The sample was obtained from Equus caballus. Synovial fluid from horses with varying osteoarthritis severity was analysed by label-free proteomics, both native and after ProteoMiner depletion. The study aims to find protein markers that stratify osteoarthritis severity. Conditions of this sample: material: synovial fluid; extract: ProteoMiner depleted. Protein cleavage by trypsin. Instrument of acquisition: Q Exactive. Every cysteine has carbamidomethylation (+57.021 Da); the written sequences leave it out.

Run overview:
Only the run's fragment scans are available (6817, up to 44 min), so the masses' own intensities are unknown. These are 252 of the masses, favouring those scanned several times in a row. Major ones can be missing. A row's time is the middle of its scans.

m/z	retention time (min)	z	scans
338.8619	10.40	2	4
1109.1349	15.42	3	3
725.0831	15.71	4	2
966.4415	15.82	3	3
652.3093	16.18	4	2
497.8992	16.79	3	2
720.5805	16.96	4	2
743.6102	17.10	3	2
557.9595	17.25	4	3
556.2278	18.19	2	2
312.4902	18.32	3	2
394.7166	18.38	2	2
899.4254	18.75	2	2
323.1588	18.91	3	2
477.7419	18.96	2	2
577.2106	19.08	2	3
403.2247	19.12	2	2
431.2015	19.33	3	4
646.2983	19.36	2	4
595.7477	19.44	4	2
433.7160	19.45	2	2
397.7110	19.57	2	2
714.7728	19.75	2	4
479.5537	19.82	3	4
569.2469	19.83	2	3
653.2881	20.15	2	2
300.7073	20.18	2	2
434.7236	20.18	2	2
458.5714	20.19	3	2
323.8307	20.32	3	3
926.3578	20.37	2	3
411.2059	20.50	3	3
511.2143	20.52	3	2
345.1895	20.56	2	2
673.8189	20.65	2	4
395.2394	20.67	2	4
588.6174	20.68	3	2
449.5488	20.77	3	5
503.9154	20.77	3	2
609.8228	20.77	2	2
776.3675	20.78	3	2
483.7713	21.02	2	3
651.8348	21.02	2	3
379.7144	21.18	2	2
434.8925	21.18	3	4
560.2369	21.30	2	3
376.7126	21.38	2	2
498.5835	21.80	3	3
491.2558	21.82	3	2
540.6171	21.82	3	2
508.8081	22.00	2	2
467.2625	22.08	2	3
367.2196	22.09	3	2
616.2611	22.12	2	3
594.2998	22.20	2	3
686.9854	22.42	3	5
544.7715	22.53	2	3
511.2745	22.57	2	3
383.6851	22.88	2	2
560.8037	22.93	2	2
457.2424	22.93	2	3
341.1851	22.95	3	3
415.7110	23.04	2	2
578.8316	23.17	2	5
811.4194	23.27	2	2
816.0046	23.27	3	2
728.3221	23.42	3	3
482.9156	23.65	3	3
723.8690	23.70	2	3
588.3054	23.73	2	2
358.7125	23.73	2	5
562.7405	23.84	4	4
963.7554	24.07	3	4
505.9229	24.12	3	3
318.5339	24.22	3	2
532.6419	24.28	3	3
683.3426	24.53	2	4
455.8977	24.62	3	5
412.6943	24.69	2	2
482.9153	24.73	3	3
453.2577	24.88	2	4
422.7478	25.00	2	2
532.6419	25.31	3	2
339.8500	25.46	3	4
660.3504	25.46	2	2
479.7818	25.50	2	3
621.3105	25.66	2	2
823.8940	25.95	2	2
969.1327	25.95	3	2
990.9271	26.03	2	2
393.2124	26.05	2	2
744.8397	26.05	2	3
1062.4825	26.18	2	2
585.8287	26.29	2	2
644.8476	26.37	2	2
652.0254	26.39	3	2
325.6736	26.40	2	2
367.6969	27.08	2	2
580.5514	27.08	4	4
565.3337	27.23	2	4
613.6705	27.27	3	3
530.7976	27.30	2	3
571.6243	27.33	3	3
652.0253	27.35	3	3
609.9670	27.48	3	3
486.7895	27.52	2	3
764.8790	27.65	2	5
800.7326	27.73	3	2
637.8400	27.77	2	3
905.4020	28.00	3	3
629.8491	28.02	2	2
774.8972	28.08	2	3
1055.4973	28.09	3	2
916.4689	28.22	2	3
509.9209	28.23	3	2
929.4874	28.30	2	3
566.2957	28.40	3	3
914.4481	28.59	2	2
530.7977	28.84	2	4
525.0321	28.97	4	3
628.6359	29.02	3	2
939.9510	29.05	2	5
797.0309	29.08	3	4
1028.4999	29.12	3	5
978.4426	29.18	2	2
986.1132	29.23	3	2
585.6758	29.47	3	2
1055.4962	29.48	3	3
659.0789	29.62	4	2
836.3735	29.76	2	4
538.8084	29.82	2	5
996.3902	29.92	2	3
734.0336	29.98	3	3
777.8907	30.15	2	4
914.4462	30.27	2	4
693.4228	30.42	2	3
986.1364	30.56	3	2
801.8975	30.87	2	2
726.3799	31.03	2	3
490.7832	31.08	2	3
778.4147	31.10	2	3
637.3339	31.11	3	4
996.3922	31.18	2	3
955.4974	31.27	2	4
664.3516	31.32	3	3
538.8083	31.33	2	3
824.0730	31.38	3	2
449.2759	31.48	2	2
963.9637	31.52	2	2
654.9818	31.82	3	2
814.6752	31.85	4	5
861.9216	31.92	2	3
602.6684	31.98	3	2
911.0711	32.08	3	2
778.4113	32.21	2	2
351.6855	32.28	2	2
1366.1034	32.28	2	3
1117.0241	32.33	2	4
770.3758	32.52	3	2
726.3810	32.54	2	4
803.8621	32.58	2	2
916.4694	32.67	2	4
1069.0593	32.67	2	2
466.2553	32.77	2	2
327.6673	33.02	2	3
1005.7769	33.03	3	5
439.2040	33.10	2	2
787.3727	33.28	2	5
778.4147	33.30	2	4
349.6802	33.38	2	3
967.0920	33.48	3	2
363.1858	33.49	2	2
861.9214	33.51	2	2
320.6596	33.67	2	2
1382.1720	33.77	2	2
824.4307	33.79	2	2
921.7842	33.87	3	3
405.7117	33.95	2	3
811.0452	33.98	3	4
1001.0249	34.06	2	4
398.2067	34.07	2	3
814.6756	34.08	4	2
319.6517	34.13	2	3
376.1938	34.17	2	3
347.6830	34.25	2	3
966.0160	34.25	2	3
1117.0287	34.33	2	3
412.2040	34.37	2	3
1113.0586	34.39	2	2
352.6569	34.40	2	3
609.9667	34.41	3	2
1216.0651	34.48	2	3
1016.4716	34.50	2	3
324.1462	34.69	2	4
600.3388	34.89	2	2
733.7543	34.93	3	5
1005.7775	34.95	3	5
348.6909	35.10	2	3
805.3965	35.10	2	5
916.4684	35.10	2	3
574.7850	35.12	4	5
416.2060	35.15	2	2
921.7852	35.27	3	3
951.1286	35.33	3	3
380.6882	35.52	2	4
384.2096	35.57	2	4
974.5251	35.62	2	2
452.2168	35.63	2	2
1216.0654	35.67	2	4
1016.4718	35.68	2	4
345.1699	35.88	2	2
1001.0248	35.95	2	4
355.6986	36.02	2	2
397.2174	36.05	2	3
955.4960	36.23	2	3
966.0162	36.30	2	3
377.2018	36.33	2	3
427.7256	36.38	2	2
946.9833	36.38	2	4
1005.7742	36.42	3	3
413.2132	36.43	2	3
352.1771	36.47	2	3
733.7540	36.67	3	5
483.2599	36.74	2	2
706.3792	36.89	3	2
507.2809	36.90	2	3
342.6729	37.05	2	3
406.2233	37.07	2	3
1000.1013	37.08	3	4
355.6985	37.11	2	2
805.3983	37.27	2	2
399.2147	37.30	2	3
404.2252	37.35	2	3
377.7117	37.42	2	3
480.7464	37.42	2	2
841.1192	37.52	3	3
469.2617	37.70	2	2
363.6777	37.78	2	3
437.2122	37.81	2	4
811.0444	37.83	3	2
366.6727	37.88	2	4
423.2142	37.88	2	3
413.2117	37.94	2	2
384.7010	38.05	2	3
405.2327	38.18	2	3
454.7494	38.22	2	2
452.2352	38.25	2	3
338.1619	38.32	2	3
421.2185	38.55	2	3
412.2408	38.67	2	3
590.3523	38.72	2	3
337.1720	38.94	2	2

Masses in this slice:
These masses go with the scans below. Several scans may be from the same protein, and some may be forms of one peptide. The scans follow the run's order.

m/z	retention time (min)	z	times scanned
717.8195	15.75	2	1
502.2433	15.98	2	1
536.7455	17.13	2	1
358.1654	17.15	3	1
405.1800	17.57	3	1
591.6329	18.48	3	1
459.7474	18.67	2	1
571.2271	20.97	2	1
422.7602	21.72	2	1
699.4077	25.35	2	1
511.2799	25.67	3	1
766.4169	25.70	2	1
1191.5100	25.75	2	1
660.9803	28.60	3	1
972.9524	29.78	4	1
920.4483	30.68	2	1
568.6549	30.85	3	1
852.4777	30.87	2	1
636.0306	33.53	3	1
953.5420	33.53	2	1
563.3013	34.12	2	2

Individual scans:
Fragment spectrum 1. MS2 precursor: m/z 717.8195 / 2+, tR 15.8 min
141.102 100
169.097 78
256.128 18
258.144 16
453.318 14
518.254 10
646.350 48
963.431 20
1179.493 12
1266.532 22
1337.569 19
Ranked matches:
* PASTDSDDVRDEK (0.90)
From: Glucose-6-phosphate 1-dehydrogenase (G6PD, F7DMG5)
Annotated peaks: {"141.10": "a2", "169.10": "b2", "256.13": "b3", "258.14": "y2-H2O", "646.35": "y5", "963.43": "y8", "1179.49": "y10", "1266.53": "y11", "1337.57": "y12"}

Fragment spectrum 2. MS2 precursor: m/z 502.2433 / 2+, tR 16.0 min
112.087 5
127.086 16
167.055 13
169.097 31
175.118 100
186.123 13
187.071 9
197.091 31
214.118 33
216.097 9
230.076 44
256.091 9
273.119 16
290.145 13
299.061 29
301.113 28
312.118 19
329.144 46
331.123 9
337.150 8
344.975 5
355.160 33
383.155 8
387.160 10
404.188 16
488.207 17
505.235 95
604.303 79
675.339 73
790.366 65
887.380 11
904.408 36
Ranked matches:
* VNDAVTNDR (0.99)
From: Immmunoglobulin lambda light chain variable region (IGL, A0A0A1E3X7)
Annotated peaks: {"112.09": "imm. R-NH3", "175.12": "y1", "186.12": "a2", "187.07": "int(DA)", "197.09": "b2-NH3", "214.12": "b2", "216.10": "int(TN)", "230.08": "int(ND)", "273.12": "y2-NH3", "290.15": "y2", "301.11": "int(NDA)", "312.12": "b3-NH3", "329.14": "b3", "331.12": "int(TND)", "383.16": "b4-NH3", "387.16": "y3-NH3", "404.19": "y3", "488.21": "y4-NH3", "505.24": "y4", "604.30": "y5", "675.34": "y6", "790.37": "y7", "887.38": "y8-NH3", "904.41": "y8"}

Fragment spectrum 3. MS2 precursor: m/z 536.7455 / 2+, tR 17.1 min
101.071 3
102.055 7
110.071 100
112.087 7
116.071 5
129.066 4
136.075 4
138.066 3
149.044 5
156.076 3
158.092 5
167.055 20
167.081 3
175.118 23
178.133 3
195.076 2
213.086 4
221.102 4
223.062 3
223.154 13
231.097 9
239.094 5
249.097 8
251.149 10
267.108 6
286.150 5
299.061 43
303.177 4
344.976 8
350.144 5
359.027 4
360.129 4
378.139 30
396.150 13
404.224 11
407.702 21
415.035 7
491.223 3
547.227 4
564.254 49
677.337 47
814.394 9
Ranked matches:
* EEHLCTQR (0.99)
From: Nucleoporin 210 like (TPM3, A0A5F5PP35)
Annotated peaks: {"101.07": "imm. Q", "102.06": "a1", "110.07": "imm. H", "112.09": "imm. R-NH3", "158.09": "y1-NH3", "175.12": "y1", "223.15": "int(HL-CO)", "231.10": "a2", "249.10": "int(EH-H2O)", "251.15": "int(HL)", "267.11": "int(EH)", "286.15": "y2-NH3", "303.18": "y2", "378.14": "b3-H2O", "396.15": "b3", "404.22": "y3", "407.70": "y6++", "491.22": "b4-H2O", "547.23": "y4-NH3", "564.25": "y4", "677.34": "y5", "814.39": "y6"}

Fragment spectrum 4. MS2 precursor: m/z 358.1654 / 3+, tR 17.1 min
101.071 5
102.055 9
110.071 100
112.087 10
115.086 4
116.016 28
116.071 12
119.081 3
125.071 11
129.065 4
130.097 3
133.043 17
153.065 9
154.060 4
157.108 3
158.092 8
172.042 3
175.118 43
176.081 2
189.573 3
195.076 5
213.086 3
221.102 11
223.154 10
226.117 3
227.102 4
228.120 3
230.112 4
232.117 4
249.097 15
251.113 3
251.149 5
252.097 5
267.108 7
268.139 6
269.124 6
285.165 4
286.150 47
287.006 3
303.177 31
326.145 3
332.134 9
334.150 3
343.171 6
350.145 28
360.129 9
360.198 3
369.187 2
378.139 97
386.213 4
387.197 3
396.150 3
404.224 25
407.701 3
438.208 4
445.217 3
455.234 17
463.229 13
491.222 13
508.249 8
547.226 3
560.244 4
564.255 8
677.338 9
Same neutral mass as scan 3, at another charge and at about the same time. Shared peaks include that scan's b3, y1, y2, y3, y4, y5 and y6++.
Ranked matches:
* EEHLCTQR (0.99)
From: Nucleoporin 210 like (TPM3, A0A5F5PP35)
Annotated peaks: {"101.07": "imm. Q", "102.06": "a1", "110.07": "imm. H", "112.09": "imm. R-NH3", "133.04": "imm. C(cam)", "157.11": "y1-H2O", "158.09": "y1-NH3", "175.12": "y1", "189.57": "b3-H2O++", "223.15": "int(HL-CO)", "230.11": "int(TQ)", "249.10": "int(EH-H2O)", "251.15": "int(HL)", "267.11": "int(EH)", "285.17": "y2-H2O", "286.15": "y2-NH3", "303.18": "y2", "378.14": "b3-H2O", "386.21": "y3-H2O", "387.20": "y3-NH3", "396.15": "b3", "404.22": "y3", "407.70": "y6++", "491.22": "b4-H2O", "547.23": "y4-NH3", "564.26": "y4", "677.34": "y5"}

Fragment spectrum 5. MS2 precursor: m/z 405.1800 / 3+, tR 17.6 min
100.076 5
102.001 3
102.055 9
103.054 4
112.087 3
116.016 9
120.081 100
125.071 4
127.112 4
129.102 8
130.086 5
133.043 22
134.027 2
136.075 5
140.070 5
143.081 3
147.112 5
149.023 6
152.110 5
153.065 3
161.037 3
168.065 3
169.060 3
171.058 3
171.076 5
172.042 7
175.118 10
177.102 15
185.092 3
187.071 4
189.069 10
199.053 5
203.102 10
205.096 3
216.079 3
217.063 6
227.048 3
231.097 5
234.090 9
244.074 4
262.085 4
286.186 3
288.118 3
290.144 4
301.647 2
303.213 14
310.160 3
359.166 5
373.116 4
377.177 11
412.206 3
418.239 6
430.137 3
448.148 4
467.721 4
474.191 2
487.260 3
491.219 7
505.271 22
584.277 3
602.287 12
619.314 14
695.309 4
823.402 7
Ranked matches:
* CTEGFNSDRK (0.99)
From: Vitronectin (VTN, F6V881)
Annotated peaks: {"102.06": "imm. E", "112.09": "imm. R-NH3", "120.08": "imm. F", "129.10": "y1-H2O", "130.09": "y1-NH3", "133.04": "a1", "147.11": "y1", "152.11": "y2++", "169.06": "int(EG-H2O)", "177.10": "int(GF-CO)", "187.07": "int(EG)", "203.10": "int(TE-CO)", "205.10": "int(GF)", "231.10": "int(TE)", "234.09": "a2", "244.07": "b2-H2O", "262.09": "b2", "286.19": "y2-NH3", "288.12": "int(TEG)", "301.65": "y5-NH3++", "303.21": "y2", "310.16": "y5++", "359.17": "int(SDR)", "373.12": "b3-H2O", "412.21": "y7++", "418.24": "y3", "430.14": "b4-H2O", "448.15": "b4", "467.72": "y8-H2O++", "487.26": "y4-H2O", "505.27": "y4", "602.29": "y5-NH3", "619.31": "y5", "823.40": "y7"}

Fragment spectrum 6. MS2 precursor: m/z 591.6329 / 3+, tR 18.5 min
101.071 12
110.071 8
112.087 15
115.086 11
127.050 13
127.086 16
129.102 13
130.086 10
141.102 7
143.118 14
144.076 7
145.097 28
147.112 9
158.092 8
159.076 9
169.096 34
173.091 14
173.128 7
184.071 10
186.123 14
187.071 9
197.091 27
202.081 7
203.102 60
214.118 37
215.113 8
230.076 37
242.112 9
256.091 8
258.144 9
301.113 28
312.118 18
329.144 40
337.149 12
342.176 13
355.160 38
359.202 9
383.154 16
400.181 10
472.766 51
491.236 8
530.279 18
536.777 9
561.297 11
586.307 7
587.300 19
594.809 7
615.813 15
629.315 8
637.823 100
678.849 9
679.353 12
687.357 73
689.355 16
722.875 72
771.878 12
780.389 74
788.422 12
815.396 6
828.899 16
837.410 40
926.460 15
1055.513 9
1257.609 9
Ranked matches:
* VNDAVTNDRVQTTRPS (0.99)
From: Immmunoglobulin lambda light chain variable region (IGL, A0A0A1E3X7)
Annotated peaks: {"101.07": "imm. Q", "112.09": "imm. R-NH3", "159.08": "int(DA-CO)", "186.12": "a2", "187.07": "int(DA)", "197.09": "b2-NH3", "202.08": "int(ND-CO)", "203.10": "y2", "214.12": "b2", "230.08": "int(ND)", "301.11": "int(NDA)", "312.12": "b3-NH3", "329.14": "b3", "342.18": "y3-NH3", "359.20": "y3", "383.15": "b4-NH3", "400.18": "b4", "472.77": "y8++", "530.28": "y9++", "561.30": "y5", "587.30": "y10++", "629.32": "y11-NH3++", "637.82": "y11++", "678.85": "y12-NH3++", "679.35": "y12-NH3++ isotope", "687.36": "y12++", "689.36": "y6", "722.88": "y13++", "771.88": "y14-NH3++", "780.39": "y14++", "788.42": "y7", "828.90": "y15-NH3++", "837.41": "y15++", "1257.61": "y11-NH3"}

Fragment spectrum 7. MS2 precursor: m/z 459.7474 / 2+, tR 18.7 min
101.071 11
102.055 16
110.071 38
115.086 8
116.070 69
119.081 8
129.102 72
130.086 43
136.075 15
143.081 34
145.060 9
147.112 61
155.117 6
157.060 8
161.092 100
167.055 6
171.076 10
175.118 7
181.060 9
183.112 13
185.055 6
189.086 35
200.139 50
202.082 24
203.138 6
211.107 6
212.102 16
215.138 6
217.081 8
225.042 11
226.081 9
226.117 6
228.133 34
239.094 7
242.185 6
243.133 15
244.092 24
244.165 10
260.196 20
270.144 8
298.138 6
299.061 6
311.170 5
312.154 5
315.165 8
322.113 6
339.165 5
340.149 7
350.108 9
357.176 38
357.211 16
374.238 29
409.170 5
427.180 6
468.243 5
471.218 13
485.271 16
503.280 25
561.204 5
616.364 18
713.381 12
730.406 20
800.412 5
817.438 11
Ranked matches:
* TSNLENIK (0.99)
From: Histamine N-methyltransferase (HNMT, F7ATK9)
Annotated peaks: {"102.06": "imm. E", "129.10": "y1-H2O", "130.09": "y1-NH3", "147.11": "y1", "161.09": "a2", "171.08": "b2-H2O", "189.09": "b2", "242.19": "y2-H2O", "260.20": "y2", "315.17": "int(SNL)", "339.17": "int(NLE-H2O)", "357.18": "int(NLE)", "357.21": "y3-NH3", "374.24": "y3", "471.22": "int(NLEN)", "485.27": "y4-H2O", "503.28": "y4", "616.36": "y5", "713.38": "y6-NH3", "730.41": "y6", "800.41": "y7-NH3", "817.44": "y7"}

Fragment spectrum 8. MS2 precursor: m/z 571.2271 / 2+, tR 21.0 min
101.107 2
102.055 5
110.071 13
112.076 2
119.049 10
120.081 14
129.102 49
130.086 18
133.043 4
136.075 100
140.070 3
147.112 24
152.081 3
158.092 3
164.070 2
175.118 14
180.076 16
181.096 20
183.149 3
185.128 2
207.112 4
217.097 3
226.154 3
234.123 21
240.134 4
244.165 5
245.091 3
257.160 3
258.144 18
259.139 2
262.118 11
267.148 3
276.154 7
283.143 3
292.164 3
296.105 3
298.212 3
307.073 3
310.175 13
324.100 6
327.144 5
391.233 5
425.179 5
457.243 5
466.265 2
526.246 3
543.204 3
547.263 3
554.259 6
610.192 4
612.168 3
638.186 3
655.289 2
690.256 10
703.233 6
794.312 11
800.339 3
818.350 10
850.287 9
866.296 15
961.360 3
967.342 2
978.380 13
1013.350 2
Ranked matches:
* YCYELDEK and a sodium ion in place of a proton (+21.982 Da), position not fixed by the fragments (0.90)
From: Vitronectin (VTN, F6V881)
Annotated peaks: {"101.11": "imm. K", "102.06": "imm. E", "129.10": "y1-H2O", "130.09": "y1-NH3", "133.04": "imm. C(cam)", "136.08": "imm. Y", "147.11": "y1", "258.14": "y2-H2O", "276.15": "y2", "296.11": "a2", "324.10": "b2", "526.25": "y4", "543.20": "int(YELD(na))", "655.29": "y5", "800.34": "y6-H2O", "818.35": "y6", "866.30": "b6", "961.36": "y7-NH3", "978.38": "y7"}

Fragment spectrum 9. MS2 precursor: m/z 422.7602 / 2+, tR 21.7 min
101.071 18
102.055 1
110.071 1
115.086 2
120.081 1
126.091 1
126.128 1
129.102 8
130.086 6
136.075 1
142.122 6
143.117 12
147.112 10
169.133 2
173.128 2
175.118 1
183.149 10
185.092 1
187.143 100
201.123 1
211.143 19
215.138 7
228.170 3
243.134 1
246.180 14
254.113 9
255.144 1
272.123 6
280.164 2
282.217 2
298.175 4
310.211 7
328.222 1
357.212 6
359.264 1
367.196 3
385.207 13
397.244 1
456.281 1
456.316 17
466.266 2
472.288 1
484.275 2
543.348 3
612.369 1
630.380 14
Ranked matches:
* TLSSPLVK (0.99)
From: Ig-like domain-containing protein (A0A3Q2LJM7)
Annotated peaks: {"129.10": "y1-H2O", "130.09": "y1-NH3", "147.11": "y1", "173.13": "int(LS-CO)", "183.15": "int(PL-CO)", "185.09": "int(SP)", "187.14": "a2", "201.12": "int(LS)", "211.14": "int(PL)", "215.14": "b2", "228.17": "y2-H2O", "246.18": "y2", "254.11": "int(SSP-H2O)", "272.12": "int(SSP)", "280.16": "int(SPL-H2O)", "298.18": "int(SPL)", "310.21": "int(PLV)", "359.26": "y3", "385.21": "int(LSSP)", "397.24": "int(SPLV)", "456.32": "y4", "543.35": "y5", "612.37": "y6-H2O", "630.38": "y6"}

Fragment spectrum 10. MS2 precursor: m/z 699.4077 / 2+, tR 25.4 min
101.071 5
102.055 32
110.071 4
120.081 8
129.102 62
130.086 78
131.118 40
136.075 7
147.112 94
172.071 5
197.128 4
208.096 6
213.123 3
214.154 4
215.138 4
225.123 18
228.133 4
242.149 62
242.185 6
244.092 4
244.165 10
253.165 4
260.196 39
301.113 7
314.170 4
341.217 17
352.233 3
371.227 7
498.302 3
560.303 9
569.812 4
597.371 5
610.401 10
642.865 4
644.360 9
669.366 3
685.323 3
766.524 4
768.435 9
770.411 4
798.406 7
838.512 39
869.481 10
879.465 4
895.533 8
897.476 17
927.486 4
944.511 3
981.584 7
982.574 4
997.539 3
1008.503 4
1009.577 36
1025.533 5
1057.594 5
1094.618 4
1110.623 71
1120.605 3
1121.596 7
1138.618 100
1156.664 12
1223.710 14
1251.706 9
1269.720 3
Ranked matches:
* LQVLRLDGNEIK (0.99)
From: Fibromodulin (FMOD, A2Q126)
Annotated peaks: {"101.07": "imm. Q", "102.06": "imm. E", "129.10": "y1-H2O", "130.09": "y1-NH3", "147.11": "y1", "172.07": "int(GN)", "214.15": "a2", "225.12": "b2-NH3", "228.13": "int(QV)", "242.15": "b2", "242.19": "y2-H2O", "244.09": "int(NE)", "260.20": "y2", "301.11": "int(GNE)", "341.22": "b3", "371.23": "y3-H2O", "498.30": "int(LRLD)", "560.30": "y5", "569.81": "b10++", "610.40": "b5", "642.87": "y11++", "838.51": "b7", "895.53": "b8", "927.49": "y8-NH3", "944.51": "y8", "981.58": "a9", "1009.58": "b9", "1057.59": "y9", "1110.62": "a10", "1120.61": "b10-H2O", "1121.60": "b10-NH3", "1138.62": "b10", "1156.66": "y10", "1223.71": "a11", "1251.71": "b11"}

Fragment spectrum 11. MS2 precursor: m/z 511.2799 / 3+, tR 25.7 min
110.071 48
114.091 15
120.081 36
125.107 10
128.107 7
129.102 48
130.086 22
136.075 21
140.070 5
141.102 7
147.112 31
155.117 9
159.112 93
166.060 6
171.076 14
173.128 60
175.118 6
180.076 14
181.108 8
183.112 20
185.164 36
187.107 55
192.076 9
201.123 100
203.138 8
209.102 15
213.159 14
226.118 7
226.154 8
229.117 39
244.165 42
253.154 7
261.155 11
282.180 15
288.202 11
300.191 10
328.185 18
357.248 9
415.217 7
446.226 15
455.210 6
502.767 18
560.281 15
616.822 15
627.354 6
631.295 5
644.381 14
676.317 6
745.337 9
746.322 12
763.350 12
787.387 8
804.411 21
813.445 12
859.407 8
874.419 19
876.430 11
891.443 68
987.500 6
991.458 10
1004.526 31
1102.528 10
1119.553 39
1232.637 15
Ranked matches:
* LSVLDLSCNRLNK (0.99)
From: Monocyte differentiation antigen CD14 (CD14, Q9TTT3)
Annotated peaks: {"129.10": "y1-H2O", "130.09": "y1-NH3", "147.11": "y1", "159.11": "int(SV-CO)", "173.13": "a2", "183.11": "b2-H2O", "185.16": "int(VL-CO)", "187.11": "int(SV)", "201.12": "b2", "213.16": "int(VL)", "229.12": "int(LD)", "261.16": "y2", "282.18": "b3-H2O", "300.19": "b3", "328.19": "int(VLD)", "415.22": "int(SVLD)", "446.23": "y7++", "502.77": "y8++", "560.28": "y9++", "616.82": "y10++", "627.35": "y5-NH3", "644.38": "y5", "787.39": "y6-NH3", "804.41": "y6", "874.42": "y7-NH3", "891.44": "y7", "987.50": "y8-NH3", "1004.53": "y8", "1102.53": "y9-NH3", "1119.55": "y9", "1232.64": "y10"}

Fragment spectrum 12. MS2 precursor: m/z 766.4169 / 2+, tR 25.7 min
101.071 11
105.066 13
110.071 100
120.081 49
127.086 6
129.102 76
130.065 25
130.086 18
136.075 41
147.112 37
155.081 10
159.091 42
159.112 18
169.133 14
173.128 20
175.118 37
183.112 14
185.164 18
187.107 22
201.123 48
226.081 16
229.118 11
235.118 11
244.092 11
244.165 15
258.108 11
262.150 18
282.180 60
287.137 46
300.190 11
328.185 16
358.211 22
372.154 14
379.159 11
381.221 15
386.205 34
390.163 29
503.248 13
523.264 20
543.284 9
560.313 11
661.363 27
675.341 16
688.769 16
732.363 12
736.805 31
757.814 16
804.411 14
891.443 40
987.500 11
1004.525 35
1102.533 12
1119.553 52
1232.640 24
Same neutral mass as scan 11, at another charge and at about the same time. Recurring here: scan 11's b2, b3, y1, y6, y7, y8, y9 and y10.
Ranked matches:
* LSVLDLSCNRLNK (0.99)
From: Monocyte differentiation antigen CD14 (CD14, Q9TTT3)
Annotated peaks: {"129.10": "y1-H2O", "130.09": "y1-NH3", "147.11": "y1", "173.13": "a2", "183.11": "b2-H2O", "201.12": "b2", "282.18": "b3-H2O", "300.19": "b3", "328.19": "int(VLD)", "804.41": "y6", "891.44": "y7", "987.50": "y8-NH3", "1004.53": "y8", "1102.53": "y9-NH3", "1119.55": "y9", "1232.64": "y10"}

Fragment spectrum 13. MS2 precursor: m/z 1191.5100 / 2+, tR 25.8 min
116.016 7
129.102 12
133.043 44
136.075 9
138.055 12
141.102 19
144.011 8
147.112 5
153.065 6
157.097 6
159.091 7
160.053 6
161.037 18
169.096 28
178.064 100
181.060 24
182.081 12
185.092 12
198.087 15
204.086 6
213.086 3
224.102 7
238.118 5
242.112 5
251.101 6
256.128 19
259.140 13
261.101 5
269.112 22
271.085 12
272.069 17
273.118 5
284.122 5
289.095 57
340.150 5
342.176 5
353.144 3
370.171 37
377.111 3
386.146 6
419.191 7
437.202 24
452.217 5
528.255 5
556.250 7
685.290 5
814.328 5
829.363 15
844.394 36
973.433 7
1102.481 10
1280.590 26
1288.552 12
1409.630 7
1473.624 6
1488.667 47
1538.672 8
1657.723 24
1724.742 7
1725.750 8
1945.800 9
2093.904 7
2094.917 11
Ranked matches:
* CQPSGQWEEPRITCTDPASY (0.99)
From: Aggrecan core protein (ACAN, F7C3C6)
Annotated peaks: {"133.04": "a1", "136.08": "imm. Y", "159.09": "imm. W", "182.08": "y1", "224.10": "int(PSG-H2O)", "238.12": "int(PAS-H2O)", "242.11": "int(PSG)", "251.10": "y2-H2O", "256.13": "int(PAS)", "261.10": "a2", "269.11": "y2", "271.09": "b2-H2O", "272.07": "b2-NH3", "273.12": "int(SGQ)", "284.12": "int(DPA)", "289.10": "b2", "340.15": "y3", "370.17": "int(QPSG)", "377.11": "int(CTD)", "386.15": "b3", "419.19": "y4-H2O", "437.20": "y4", "556.25": "int(PSGQW)", "685.29": "int(PSGQWE)", "1102.48": "y19-H2O++", "1280.59": "y11", "1409.63": "y12", "1538.67": "y13", "1724.74": "y14", "1725.75": "y14 isotope", "1945.80": "b16", "2093.90": "y18", "2094.92": "y18 isotope"}

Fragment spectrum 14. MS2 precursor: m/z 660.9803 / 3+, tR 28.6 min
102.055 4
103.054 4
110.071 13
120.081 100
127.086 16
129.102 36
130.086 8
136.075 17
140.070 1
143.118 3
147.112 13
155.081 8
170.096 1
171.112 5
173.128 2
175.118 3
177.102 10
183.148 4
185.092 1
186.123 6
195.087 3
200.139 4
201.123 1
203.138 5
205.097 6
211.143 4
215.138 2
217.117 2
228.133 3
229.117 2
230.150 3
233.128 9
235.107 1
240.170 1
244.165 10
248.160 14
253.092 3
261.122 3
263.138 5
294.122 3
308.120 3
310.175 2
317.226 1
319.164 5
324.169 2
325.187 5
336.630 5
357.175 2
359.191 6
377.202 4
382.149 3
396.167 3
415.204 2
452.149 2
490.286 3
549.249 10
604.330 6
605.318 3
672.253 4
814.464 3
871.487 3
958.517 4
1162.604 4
Ranked matches:
* FGPYCGHGFSGPLNIETK (0.99)
From: Complement C1s subcomponent (C1S, A0A9L0SXE9)
Annotated peaks: {"102.06": "imm. E", "110.07": "imm. H", "120.08": "imm. F", "127.09": "int(GP-CO)", "129.10": "y1-H2O", "130.09": "y1-NH3", "136.08": "imm. Y", "147.11": "y1", "155.08": "int(GP)", "177.10": "a2", "183.15": "int(PL-CO)", "195.09": "int(GH)", "200.14": "int(LN-CO)", "205.10": "b2", "211.14": "int(PL)", "228.13": "int(LN)", "230.15": "y2-H2O", "233.13": "int(PY-CO)", "235.11": "int(FS)", "248.16": "y2", "261.12": "int(PY)", "325.19": "int(PLN)", "357.18": "int(NIE)", "359.19": "y3-H2O", "377.20": "y3", "490.29": "y4", "604.33": "y5", "672.25": "int(PYCGHG)", "814.46": "y7", "871.49": "y8", "958.52": "y9", "1162.60": "y11"}

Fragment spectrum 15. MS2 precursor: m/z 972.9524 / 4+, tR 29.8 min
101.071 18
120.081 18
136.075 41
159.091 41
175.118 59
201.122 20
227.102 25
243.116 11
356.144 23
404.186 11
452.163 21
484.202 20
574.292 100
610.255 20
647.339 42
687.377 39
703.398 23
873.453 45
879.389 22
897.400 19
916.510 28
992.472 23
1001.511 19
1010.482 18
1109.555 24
Ranked matches:
* EQQSHLSSIVTPEEQEFVNNNAQDYQWIGLNDR (0.90)
From: Aggrecan core protein (ACAN, F7C3C6)
Annotated peaks: {"101.07": "imm. Q", "120.08": "imm. F", "136.08": "imm. Y", "159.09": "imm. W", "175.12": "y1", "201.12": "int(LS)", "227.10": "int(PE)", "356.14": "int(PEE)", "404.19": "y3", "484.20": "int(PEEQ)", "574.29": "y5", "610.26": "b5", "687.38": "y6", "873.45": "y7", "879.39": "b8-H2O", "897.40": "b8", "992.47": "b9-H2O", "1001.51": "y8", "1010.48": "b9", "1109.56": "b10"}

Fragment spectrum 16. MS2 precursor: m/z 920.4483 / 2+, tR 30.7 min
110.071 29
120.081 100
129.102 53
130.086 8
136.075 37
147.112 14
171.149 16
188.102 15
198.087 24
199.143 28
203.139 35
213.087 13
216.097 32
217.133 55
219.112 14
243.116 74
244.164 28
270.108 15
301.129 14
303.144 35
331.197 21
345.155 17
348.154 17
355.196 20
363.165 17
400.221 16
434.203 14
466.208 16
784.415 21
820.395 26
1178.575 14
Ranked matches:
* NTFAEVTGLSPGVTYHF (0.90)
From: Fibronectin (FN1, Q28377)
Annotated peaks: {"110.07": "imm. H", "120.08": "imm. F", "136.08": "imm. Y", "188.10": "a2", "198.09": "b2-H2O", "216.10": "b2", "219.11": "int(FA)", "301.13": "int(YH)", "303.14": "y2", "345.16": "b3-H2O", "348.15": "int(FAE)", "355.20": "int(GLSP)", "363.17": "b3", "434.20": "b4", "466.21": "y3", "1178.58": "y11"}

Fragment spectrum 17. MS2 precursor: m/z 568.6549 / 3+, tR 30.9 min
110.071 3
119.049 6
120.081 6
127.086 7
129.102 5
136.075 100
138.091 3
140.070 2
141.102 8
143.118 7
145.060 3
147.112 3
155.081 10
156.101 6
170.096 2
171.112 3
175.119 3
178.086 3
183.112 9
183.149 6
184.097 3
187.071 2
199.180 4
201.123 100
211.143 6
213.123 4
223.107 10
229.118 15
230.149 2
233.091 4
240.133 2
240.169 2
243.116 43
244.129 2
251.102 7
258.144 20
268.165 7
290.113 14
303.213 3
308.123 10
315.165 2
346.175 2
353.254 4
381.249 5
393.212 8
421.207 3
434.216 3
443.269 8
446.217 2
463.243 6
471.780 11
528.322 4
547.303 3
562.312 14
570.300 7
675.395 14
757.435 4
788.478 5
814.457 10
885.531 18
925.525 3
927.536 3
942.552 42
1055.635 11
Ranked matches:
* DLYSGLIGPLIVCRK (0.99)
From: Ceruloplasmin (CP, F6PQ46)
Annotated peaks: {"127.09": "int(GP-CO)", "129.10": "y1-H2O", "136.08": "imm. Y", "143.12": "int(GL-CO)", "145.06": "int(SG)", "147.11": "y1", "155.08": "int(GP)", "171.11": "int(GL)", "183.15": "int(PL-CO)", "201.12": "a2", "211.14": "int(PL)", "223.11": "int(YS-CO)", "229.12": "b2", "233.09": "int(YS-H2O)", "240.13": "int(SGL-H2O)", "251.10": "int(YS)", "258.14": "int(SGL)", "268.17": "int(IGP)", "290.11": "int(YSG-H2O)", "303.21": "y2", "308.12": "int(YSG)", "381.25": "int(LIGP)", "421.21": "int(LYSG)", "443.27": "y7++", "446.22": "y3-NH3", "463.24": "y3", "471.78": "y8++", "528.32": "y9++", "562.31": "y4", "675.40": "y5", "788.48": "y6", "885.53": "y7", "925.53": "y8-NH3", "942.55": "y8", "1055.64": "y9"}

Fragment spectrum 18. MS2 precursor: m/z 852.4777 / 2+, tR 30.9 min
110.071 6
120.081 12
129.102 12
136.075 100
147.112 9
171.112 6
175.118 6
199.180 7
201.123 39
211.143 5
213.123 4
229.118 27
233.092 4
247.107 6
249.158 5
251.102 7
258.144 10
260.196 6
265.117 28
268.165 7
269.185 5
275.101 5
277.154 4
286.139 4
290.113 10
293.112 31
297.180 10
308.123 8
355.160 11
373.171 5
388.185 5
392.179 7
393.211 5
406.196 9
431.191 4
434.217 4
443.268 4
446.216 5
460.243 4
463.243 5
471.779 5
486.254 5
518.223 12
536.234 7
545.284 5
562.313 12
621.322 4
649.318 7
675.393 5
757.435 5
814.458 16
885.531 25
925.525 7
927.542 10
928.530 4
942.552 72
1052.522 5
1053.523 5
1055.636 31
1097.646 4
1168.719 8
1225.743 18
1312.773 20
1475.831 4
Same neutral mass as scan 17, in a different charge state and at about the same time. Shared peaks include scan 17's y3, y4, y5, y7, y7++, y8, y8++ and y9.
Ranked matches:
* DLYSGLIGPLIVCRK (0.99)
From: Ceruloplasmin (CP, F6PQ46)
Annotated peaks: {"129.10": "y1-H2O", "136.08": "imm. Y", "147.11": "y1", "171.11": "int(GL)", "201.12": "a2", "211.14": "int(PL)", "229.12": "b2", "233.09": "int(YS-H2O)", "249.16": "int(LY-CO)", "251.10": "int(YS)", "258.14": "int(SGL)", "268.17": "int(IGP)", "277.15": "int(LY)", "290.11": "int(YSG-H2O)", "308.12": "int(YSG)", "392.18": "b3", "443.27": "y7++", "446.22": "y3-NH3", "463.24": "y3", "471.78": "y8++", "518.22": "b5-H2O", "536.23": "b5", "545.28": "y4-NH3", "562.31": "y4", "621.32": "a6", "649.32": "b6", "675.39": "y5", "885.53": "y7", "925.53": "y8-NH3", "942.55": "y8", "1055.64": "y9", "1168.72": "y10", "1225.74": "y11", "1312.77": "y12", "1475.83": "y13"}

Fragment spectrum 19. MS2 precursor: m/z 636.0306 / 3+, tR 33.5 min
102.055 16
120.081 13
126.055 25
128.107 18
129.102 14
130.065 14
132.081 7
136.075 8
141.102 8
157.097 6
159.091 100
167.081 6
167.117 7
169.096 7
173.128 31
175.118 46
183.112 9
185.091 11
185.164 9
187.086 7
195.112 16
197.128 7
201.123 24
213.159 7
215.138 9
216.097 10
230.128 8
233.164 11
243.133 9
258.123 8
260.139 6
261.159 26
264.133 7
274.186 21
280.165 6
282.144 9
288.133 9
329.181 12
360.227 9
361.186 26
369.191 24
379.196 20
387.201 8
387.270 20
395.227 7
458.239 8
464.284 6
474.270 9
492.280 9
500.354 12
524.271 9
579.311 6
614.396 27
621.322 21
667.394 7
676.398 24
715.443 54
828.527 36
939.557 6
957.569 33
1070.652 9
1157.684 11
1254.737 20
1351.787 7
Ranked matches:
* VTWAPPPSIELTNLLVR (0.99)
From: Fibronectin (FN1, Q28377)
Annotated peaks: {"102.06": "imm. E", "141.10": "int(AP-CO)", "157.10": "int(PS-CO)", "159.09": "imm. W", "167.08": "int(PS-H2O)", "167.12": "int(PP-CO)", "169.10": "int(AP)", "173.13": "a2", "175.12": "y1", "183.11": "b2-H2O", "185.09": "int(PS)", "185.16": "int(LV-CO)", "195.11": "int(PP)", "197.13": "int(LT-H2O)", "201.12": "b2", "213.16": "int(LV)", "215.14": "int(LT)", "216.10": "int(TN)", "230.13": "int(WA-CO)", "243.13": "int(IE)", "258.12": "int(WA)", "260.14": "int(TW-CO)", "264.13": "int(PPS-H2O)", "274.19": "y2", "282.14": "int(PPS)", "288.13": "int(TW)", "329.18": "int(LTN)", "369.19": "b3-H2O", "379.20": "int(PPPS)", "387.20": "b3", "387.27": "y3", "395.23": "int(PPSI)", "458.24": "b4", "492.28": "int(PPPSI)", "500.35": "y4", "524.27": "int(PPSIE)", "614.40": "y5", "621.32": "int(PPPSIE)", "667.39": "y12-H2O++", "676.40": "y12++", "715.44": "y6", "828.53": "y7", "939.56": "y8-H2O", "957.57": "y8", "1070.65": "y9", "1157.68": "y10", "1254.74": "y11", "1351.79": "y12"}

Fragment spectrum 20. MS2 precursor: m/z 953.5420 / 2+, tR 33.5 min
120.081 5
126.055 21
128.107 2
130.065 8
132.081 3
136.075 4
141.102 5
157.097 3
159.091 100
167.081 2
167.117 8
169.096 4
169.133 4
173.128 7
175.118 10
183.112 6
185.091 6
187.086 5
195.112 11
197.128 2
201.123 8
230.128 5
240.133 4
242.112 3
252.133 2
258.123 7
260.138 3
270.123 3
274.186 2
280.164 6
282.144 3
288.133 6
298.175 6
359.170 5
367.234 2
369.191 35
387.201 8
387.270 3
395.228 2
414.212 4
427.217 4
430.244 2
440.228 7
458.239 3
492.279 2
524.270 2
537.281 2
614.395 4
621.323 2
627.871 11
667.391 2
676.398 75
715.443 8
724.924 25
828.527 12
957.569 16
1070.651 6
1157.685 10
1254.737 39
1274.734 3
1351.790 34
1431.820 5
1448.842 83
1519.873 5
The same neutral mass as scan 19, at another charge and at about the same time. Recurring here: that scan's y6, y7, y8, y9, y10, y11, y12 and y12++.
Ranked matches:
* VTWAPPPSIELTNLLVR (0.99)
From: Fibronectin (FN1, Q28377)
Annotated peaks: {"141.10": "int(AP-CO)", "157.10": "int(PS-CO)", "159.09": "imm. W", "167.08": "int(PS-H2O)", "167.12": "int(PP-CO)", "169.10": "int(AP)", "173.13": "a2", "175.12": "y1", "183.11": "b2-H2O", "185.09": "int(PS)", "195.11": "int(PP)", "201.12": "b2", "230.13": "int(WA-CO)", "258.12": "int(WA)", "260.14": "int(TW-CO)", "270.12": "int(TW-H2O)", "274.19": "y2", "280.16": "int(PSI-H2O)", "282.14": "int(PPS)", "288.13": "int(TW)", "298.18": "int(PSI)", "359.17": "int(TWA)", "369.19": "b3-H2O", "387.20": "b3", "387.27": "y3", "395.23": "int(PPSI)", "427.22": "int(PSIE)", "430.24": "a4", "440.23": "b4-H2O", "458.24": "b4", "492.28": "int(PPPSI)", "524.27": "int(PPSIE)", "537.28": "b5-H2O", "614.40": "y5", "621.32": "int(PPPSIE)", "627.87": "y11++", "667.39": "y12-H2O++", "676.40": "y12++", "715.44": "y6", "724.92": "y13++", "828.53": "y7", "957.57": "y8", "1070.65": "y9", "1157.69": "y10", "1254.74": "y11", "1351.79": "y12", "1431.82": "y13-NH3", "1448.84": "y13", "1519.87": "y14"}

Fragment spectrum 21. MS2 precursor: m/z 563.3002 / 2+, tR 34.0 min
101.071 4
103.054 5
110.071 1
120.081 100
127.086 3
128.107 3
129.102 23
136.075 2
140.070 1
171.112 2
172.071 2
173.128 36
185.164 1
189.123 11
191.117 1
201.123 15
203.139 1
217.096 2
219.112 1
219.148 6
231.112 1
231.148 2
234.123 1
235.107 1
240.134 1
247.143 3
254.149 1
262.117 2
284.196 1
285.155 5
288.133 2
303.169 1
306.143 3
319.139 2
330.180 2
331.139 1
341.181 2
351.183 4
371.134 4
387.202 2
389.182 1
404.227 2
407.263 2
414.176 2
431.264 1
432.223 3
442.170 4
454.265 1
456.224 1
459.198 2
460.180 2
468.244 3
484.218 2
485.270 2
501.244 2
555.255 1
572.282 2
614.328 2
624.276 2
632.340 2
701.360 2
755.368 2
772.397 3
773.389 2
Ranked matches:
* TVLGNFSAFVA (0.99)
From: Albumin (ALB, P35747)
Annotated peaks: {"120.08": "imm. F", "171.11": "y2-H2O", "172.07": "int(GN)", "173.13": "a2", "189.12": "y2", "191.12": "int(AF-CO)", "201.12": "b2", "217.10": "int(FS-H2O)", "219.11": "int(AF)", "219.15": "int(FV-CO)", "234.12": "int(NF-CO)", "235.11": "int(FS)", "247.14": "int(FV)", "262.12": "int(NF)", "285.16": "int(LGN)", "288.13": "int(FSA-H2O)", "306.14": "int(FSA)", "319.14": "int(GNF)", "432.22": "int(LGNF)", "468.24": "b5-NH3", "485.27": "b5", "614.33": "b6-H2O", "632.34": "b6", "701.36": "b7-H2O", "755.37": "y7", "772.40": "b8-H2O"}

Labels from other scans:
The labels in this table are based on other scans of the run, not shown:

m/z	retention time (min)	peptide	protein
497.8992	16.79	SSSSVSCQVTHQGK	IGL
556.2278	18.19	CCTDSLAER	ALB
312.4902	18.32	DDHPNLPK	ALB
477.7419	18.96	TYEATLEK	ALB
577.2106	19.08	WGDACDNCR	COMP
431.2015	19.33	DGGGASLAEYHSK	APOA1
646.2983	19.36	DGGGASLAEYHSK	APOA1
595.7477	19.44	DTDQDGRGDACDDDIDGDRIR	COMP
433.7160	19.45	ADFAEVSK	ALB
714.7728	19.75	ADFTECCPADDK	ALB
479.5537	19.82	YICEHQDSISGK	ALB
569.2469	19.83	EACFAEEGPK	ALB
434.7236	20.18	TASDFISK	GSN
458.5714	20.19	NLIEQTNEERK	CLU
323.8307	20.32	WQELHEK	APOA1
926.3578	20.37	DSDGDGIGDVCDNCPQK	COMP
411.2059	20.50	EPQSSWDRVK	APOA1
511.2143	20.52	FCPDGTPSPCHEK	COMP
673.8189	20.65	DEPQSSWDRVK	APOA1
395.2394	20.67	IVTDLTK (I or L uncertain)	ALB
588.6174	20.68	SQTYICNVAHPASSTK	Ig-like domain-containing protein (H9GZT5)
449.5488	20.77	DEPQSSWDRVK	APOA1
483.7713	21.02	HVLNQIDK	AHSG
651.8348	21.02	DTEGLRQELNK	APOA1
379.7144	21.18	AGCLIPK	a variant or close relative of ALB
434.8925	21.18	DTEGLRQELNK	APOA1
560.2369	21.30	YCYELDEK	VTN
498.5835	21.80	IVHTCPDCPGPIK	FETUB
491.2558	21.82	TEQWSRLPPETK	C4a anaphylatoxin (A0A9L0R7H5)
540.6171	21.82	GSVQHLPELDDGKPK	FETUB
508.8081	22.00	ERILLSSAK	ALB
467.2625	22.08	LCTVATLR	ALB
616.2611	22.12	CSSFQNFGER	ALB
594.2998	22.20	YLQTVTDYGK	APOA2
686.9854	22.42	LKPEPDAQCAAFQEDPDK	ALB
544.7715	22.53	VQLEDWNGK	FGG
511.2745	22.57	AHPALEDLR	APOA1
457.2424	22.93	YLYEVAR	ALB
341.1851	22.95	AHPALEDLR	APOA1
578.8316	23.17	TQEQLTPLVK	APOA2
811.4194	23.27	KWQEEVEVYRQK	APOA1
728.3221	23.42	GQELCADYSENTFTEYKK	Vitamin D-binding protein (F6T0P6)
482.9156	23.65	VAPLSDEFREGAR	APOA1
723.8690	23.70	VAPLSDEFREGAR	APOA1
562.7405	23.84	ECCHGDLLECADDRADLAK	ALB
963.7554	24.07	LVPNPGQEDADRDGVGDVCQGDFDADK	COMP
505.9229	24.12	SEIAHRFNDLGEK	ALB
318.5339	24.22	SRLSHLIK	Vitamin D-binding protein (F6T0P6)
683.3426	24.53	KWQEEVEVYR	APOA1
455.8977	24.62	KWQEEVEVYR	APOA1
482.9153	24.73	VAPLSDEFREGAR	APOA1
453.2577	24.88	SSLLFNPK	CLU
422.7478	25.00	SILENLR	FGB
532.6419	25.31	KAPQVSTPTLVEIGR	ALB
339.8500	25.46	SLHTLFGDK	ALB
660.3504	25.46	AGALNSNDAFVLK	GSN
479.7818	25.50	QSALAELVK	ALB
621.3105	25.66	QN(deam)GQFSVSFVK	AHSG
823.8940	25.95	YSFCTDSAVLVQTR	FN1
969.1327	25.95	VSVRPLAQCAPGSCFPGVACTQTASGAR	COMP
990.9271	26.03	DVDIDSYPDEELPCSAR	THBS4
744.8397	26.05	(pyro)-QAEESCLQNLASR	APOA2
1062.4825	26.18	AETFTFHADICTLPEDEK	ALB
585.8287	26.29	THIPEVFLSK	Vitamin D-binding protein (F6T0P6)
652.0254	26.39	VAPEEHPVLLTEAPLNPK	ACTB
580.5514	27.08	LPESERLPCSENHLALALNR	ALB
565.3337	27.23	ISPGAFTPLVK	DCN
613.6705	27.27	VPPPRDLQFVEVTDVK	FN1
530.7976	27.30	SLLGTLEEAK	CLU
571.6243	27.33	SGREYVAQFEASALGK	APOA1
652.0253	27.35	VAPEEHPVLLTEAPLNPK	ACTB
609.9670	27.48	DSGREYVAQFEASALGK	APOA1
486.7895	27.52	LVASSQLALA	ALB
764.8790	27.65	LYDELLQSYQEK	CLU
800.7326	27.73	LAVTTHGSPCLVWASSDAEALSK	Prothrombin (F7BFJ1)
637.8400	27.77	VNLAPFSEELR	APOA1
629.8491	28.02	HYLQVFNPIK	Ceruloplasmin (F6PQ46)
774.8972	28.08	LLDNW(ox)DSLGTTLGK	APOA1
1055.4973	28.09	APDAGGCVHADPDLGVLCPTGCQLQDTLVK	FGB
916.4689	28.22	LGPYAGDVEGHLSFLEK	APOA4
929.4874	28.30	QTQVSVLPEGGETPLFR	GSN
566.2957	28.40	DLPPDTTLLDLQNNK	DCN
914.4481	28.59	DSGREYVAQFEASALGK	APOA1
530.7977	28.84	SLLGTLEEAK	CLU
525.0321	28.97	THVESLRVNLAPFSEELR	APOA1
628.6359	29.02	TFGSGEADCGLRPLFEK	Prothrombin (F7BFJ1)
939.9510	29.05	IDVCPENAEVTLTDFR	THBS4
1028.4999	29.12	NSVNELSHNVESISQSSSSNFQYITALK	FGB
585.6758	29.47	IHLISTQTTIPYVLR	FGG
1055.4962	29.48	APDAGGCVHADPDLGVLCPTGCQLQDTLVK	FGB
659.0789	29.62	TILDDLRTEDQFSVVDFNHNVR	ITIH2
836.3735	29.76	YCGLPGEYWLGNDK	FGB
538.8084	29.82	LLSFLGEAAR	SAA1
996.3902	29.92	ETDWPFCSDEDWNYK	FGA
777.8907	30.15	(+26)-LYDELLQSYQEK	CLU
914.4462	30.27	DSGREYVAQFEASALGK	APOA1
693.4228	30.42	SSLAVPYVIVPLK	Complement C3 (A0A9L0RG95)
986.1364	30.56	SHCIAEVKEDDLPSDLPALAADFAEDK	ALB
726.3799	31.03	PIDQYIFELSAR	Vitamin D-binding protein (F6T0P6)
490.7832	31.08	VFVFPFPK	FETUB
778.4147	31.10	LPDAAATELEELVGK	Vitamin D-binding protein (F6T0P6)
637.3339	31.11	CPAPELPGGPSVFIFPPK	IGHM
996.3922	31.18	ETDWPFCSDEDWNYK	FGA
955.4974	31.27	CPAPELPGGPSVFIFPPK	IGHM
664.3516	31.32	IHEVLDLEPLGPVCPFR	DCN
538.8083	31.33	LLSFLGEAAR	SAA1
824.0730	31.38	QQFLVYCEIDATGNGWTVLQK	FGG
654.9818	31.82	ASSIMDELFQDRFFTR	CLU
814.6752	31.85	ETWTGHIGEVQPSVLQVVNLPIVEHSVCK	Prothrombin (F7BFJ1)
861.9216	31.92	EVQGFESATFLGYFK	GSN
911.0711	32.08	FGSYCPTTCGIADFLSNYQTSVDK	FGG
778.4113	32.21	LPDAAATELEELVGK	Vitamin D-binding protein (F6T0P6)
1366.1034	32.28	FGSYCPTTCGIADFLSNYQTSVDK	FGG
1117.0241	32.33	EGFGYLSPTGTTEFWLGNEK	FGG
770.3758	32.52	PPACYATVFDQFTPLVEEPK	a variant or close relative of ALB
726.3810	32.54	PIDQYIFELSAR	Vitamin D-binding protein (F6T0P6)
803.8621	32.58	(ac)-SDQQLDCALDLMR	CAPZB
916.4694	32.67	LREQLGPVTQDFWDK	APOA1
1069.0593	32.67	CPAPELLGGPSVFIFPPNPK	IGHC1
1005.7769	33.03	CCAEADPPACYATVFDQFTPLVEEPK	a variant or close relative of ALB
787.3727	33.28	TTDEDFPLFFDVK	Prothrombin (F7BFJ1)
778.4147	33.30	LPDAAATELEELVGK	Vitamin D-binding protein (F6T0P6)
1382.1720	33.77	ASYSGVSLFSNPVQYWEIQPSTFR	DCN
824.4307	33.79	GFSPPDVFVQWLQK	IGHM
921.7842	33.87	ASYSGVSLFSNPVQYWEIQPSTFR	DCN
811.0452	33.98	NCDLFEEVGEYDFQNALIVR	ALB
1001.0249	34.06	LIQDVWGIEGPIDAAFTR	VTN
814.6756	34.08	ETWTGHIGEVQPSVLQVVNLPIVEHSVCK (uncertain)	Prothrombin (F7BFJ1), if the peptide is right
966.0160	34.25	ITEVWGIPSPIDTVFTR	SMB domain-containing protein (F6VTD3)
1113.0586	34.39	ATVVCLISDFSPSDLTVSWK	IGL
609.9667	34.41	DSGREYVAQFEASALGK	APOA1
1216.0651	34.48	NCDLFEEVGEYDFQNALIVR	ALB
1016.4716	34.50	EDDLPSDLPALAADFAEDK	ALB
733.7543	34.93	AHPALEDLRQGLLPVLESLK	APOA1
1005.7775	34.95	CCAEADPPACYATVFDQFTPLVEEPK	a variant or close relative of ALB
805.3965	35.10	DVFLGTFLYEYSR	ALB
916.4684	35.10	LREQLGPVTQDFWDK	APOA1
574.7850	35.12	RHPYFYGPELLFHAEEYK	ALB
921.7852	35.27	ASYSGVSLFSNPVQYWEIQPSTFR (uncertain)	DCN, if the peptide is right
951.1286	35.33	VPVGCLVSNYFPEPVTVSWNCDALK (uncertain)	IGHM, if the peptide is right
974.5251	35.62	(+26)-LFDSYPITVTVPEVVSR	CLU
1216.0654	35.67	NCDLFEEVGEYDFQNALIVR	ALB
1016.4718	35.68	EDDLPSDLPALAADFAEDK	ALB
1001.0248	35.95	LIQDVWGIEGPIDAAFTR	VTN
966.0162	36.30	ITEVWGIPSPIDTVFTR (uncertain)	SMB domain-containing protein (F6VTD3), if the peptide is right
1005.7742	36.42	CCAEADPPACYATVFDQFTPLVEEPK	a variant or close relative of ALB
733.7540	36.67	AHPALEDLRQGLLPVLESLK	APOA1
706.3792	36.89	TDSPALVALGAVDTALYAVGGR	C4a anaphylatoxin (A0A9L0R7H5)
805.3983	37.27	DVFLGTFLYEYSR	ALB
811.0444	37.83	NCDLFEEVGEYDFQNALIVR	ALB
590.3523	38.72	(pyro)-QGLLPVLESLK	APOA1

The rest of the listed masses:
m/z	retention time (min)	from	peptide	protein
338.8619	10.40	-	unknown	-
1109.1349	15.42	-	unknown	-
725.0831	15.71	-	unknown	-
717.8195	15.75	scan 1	PASTDSDDVRDEK	G6PD
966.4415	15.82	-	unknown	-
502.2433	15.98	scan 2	VNDAVTNDR	IGL
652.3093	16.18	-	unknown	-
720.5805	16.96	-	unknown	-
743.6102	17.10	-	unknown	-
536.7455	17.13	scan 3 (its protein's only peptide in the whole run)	EEHLCTQR	TPM3 (rests on one peptide)
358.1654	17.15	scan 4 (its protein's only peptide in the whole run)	EEHLCTQR	TPM3 (rests on one peptide)
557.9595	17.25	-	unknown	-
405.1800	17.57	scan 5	CTEGFNSDRK	VTN
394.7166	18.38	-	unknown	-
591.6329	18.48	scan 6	VNDAVTNDRVQTTRPS	IGL
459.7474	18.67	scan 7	TSNLENIK	HNMT
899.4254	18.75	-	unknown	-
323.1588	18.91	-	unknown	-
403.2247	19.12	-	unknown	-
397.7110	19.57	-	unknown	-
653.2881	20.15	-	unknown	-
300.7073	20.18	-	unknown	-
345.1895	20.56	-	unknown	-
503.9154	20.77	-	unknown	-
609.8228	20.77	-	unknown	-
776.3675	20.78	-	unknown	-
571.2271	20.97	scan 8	YCYELDEK, carrying a sodium ion in place of a proton (+21.982 Da) at an undetermined site	VTN
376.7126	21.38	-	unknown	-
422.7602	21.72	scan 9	TLSSPLVK	Ig-like domain-containing protein (A0A3Q2LJM7)
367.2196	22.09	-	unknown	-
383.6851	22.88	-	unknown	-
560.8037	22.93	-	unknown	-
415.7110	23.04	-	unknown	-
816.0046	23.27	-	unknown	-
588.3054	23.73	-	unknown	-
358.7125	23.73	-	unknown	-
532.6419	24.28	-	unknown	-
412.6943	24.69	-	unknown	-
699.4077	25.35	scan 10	LQVLRLDGNEIK	FMOD
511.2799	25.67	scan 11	LSVLDLSCNRLNK	CD14
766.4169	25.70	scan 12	LSVLDLSCNRLNK	CD14
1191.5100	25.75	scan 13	CQPSGQWEEPRITCTDPASY	ACAN
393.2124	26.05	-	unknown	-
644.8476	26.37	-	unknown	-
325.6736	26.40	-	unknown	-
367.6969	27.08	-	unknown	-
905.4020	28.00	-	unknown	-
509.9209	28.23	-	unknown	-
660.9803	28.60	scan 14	FGPYCGHGFSGPLNIETK	C1S
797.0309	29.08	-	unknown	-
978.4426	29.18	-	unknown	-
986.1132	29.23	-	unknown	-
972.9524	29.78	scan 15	EQQSHLSSIVTPEEQEFVNNNAQDYQWIGLNDR	ACAN
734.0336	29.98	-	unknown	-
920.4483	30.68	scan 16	NTFAEVTGLSPGVTYHF	FN1
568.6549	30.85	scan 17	DLYSGLIGPLIVCRK	Ceruloplasmin (F6PQ46)
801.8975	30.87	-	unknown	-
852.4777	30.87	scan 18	DLYSGLIGPLIVCRK	Ceruloplasmin (F6PQ46)
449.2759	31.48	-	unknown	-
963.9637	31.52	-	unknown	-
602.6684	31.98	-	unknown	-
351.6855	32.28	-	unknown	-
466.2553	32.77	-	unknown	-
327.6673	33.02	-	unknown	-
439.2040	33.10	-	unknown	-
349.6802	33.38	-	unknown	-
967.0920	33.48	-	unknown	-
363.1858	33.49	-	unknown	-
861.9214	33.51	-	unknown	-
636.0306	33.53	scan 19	VTWAPPPSIELTNLLVR	FN1
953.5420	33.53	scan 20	VTWAPPPSIELTNLLVR	FN1
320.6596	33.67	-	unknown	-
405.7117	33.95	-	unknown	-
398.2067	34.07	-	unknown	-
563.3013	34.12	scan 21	TVLGNFSAFVA	ALB
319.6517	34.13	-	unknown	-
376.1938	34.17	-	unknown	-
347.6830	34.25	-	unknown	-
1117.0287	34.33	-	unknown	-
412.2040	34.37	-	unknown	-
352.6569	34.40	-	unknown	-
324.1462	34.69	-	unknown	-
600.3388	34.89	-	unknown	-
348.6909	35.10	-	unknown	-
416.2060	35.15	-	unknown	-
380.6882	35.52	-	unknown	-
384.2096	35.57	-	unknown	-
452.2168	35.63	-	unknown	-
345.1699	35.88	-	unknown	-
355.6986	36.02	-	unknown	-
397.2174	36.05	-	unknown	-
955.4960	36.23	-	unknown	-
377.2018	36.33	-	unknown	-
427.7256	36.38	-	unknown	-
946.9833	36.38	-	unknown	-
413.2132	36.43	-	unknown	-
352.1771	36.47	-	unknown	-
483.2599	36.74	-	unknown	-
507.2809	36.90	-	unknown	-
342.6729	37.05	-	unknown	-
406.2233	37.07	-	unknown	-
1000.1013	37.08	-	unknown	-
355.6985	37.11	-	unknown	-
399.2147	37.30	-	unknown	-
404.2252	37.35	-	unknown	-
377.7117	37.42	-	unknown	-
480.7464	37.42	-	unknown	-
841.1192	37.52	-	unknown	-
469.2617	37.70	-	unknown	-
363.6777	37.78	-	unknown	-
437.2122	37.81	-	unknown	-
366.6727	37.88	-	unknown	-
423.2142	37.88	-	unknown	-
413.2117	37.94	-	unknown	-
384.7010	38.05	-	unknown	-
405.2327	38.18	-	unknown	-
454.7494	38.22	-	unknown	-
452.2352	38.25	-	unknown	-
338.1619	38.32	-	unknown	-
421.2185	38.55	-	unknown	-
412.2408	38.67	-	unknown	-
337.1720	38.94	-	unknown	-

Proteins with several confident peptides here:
- Scans 2 and 6: 2 peptides of Immmunoglobulin lambda light chain variable region (IGL, A0A0A1E3X7). These scans cover residues 175-190 of its 226 residues.
- Scans 5 and 8: 2 peptides of Vitronectin (VTN, F6V881). These scans cover residues 28-37 and 183-190 of its 485 residues.
- Scans 13 and 15: 2 peptides of Aggrecan core protein (ACAN, F7C3C6). These scans cover residues 2485-2517 and 2625-2644 of its 2665 residues.
- Scans 16, 19 and 20: 2 peptides of Fibronectin (FN1, Q28377). These scans cover residues 959-975 and 1376-1392 of its 2477 residues.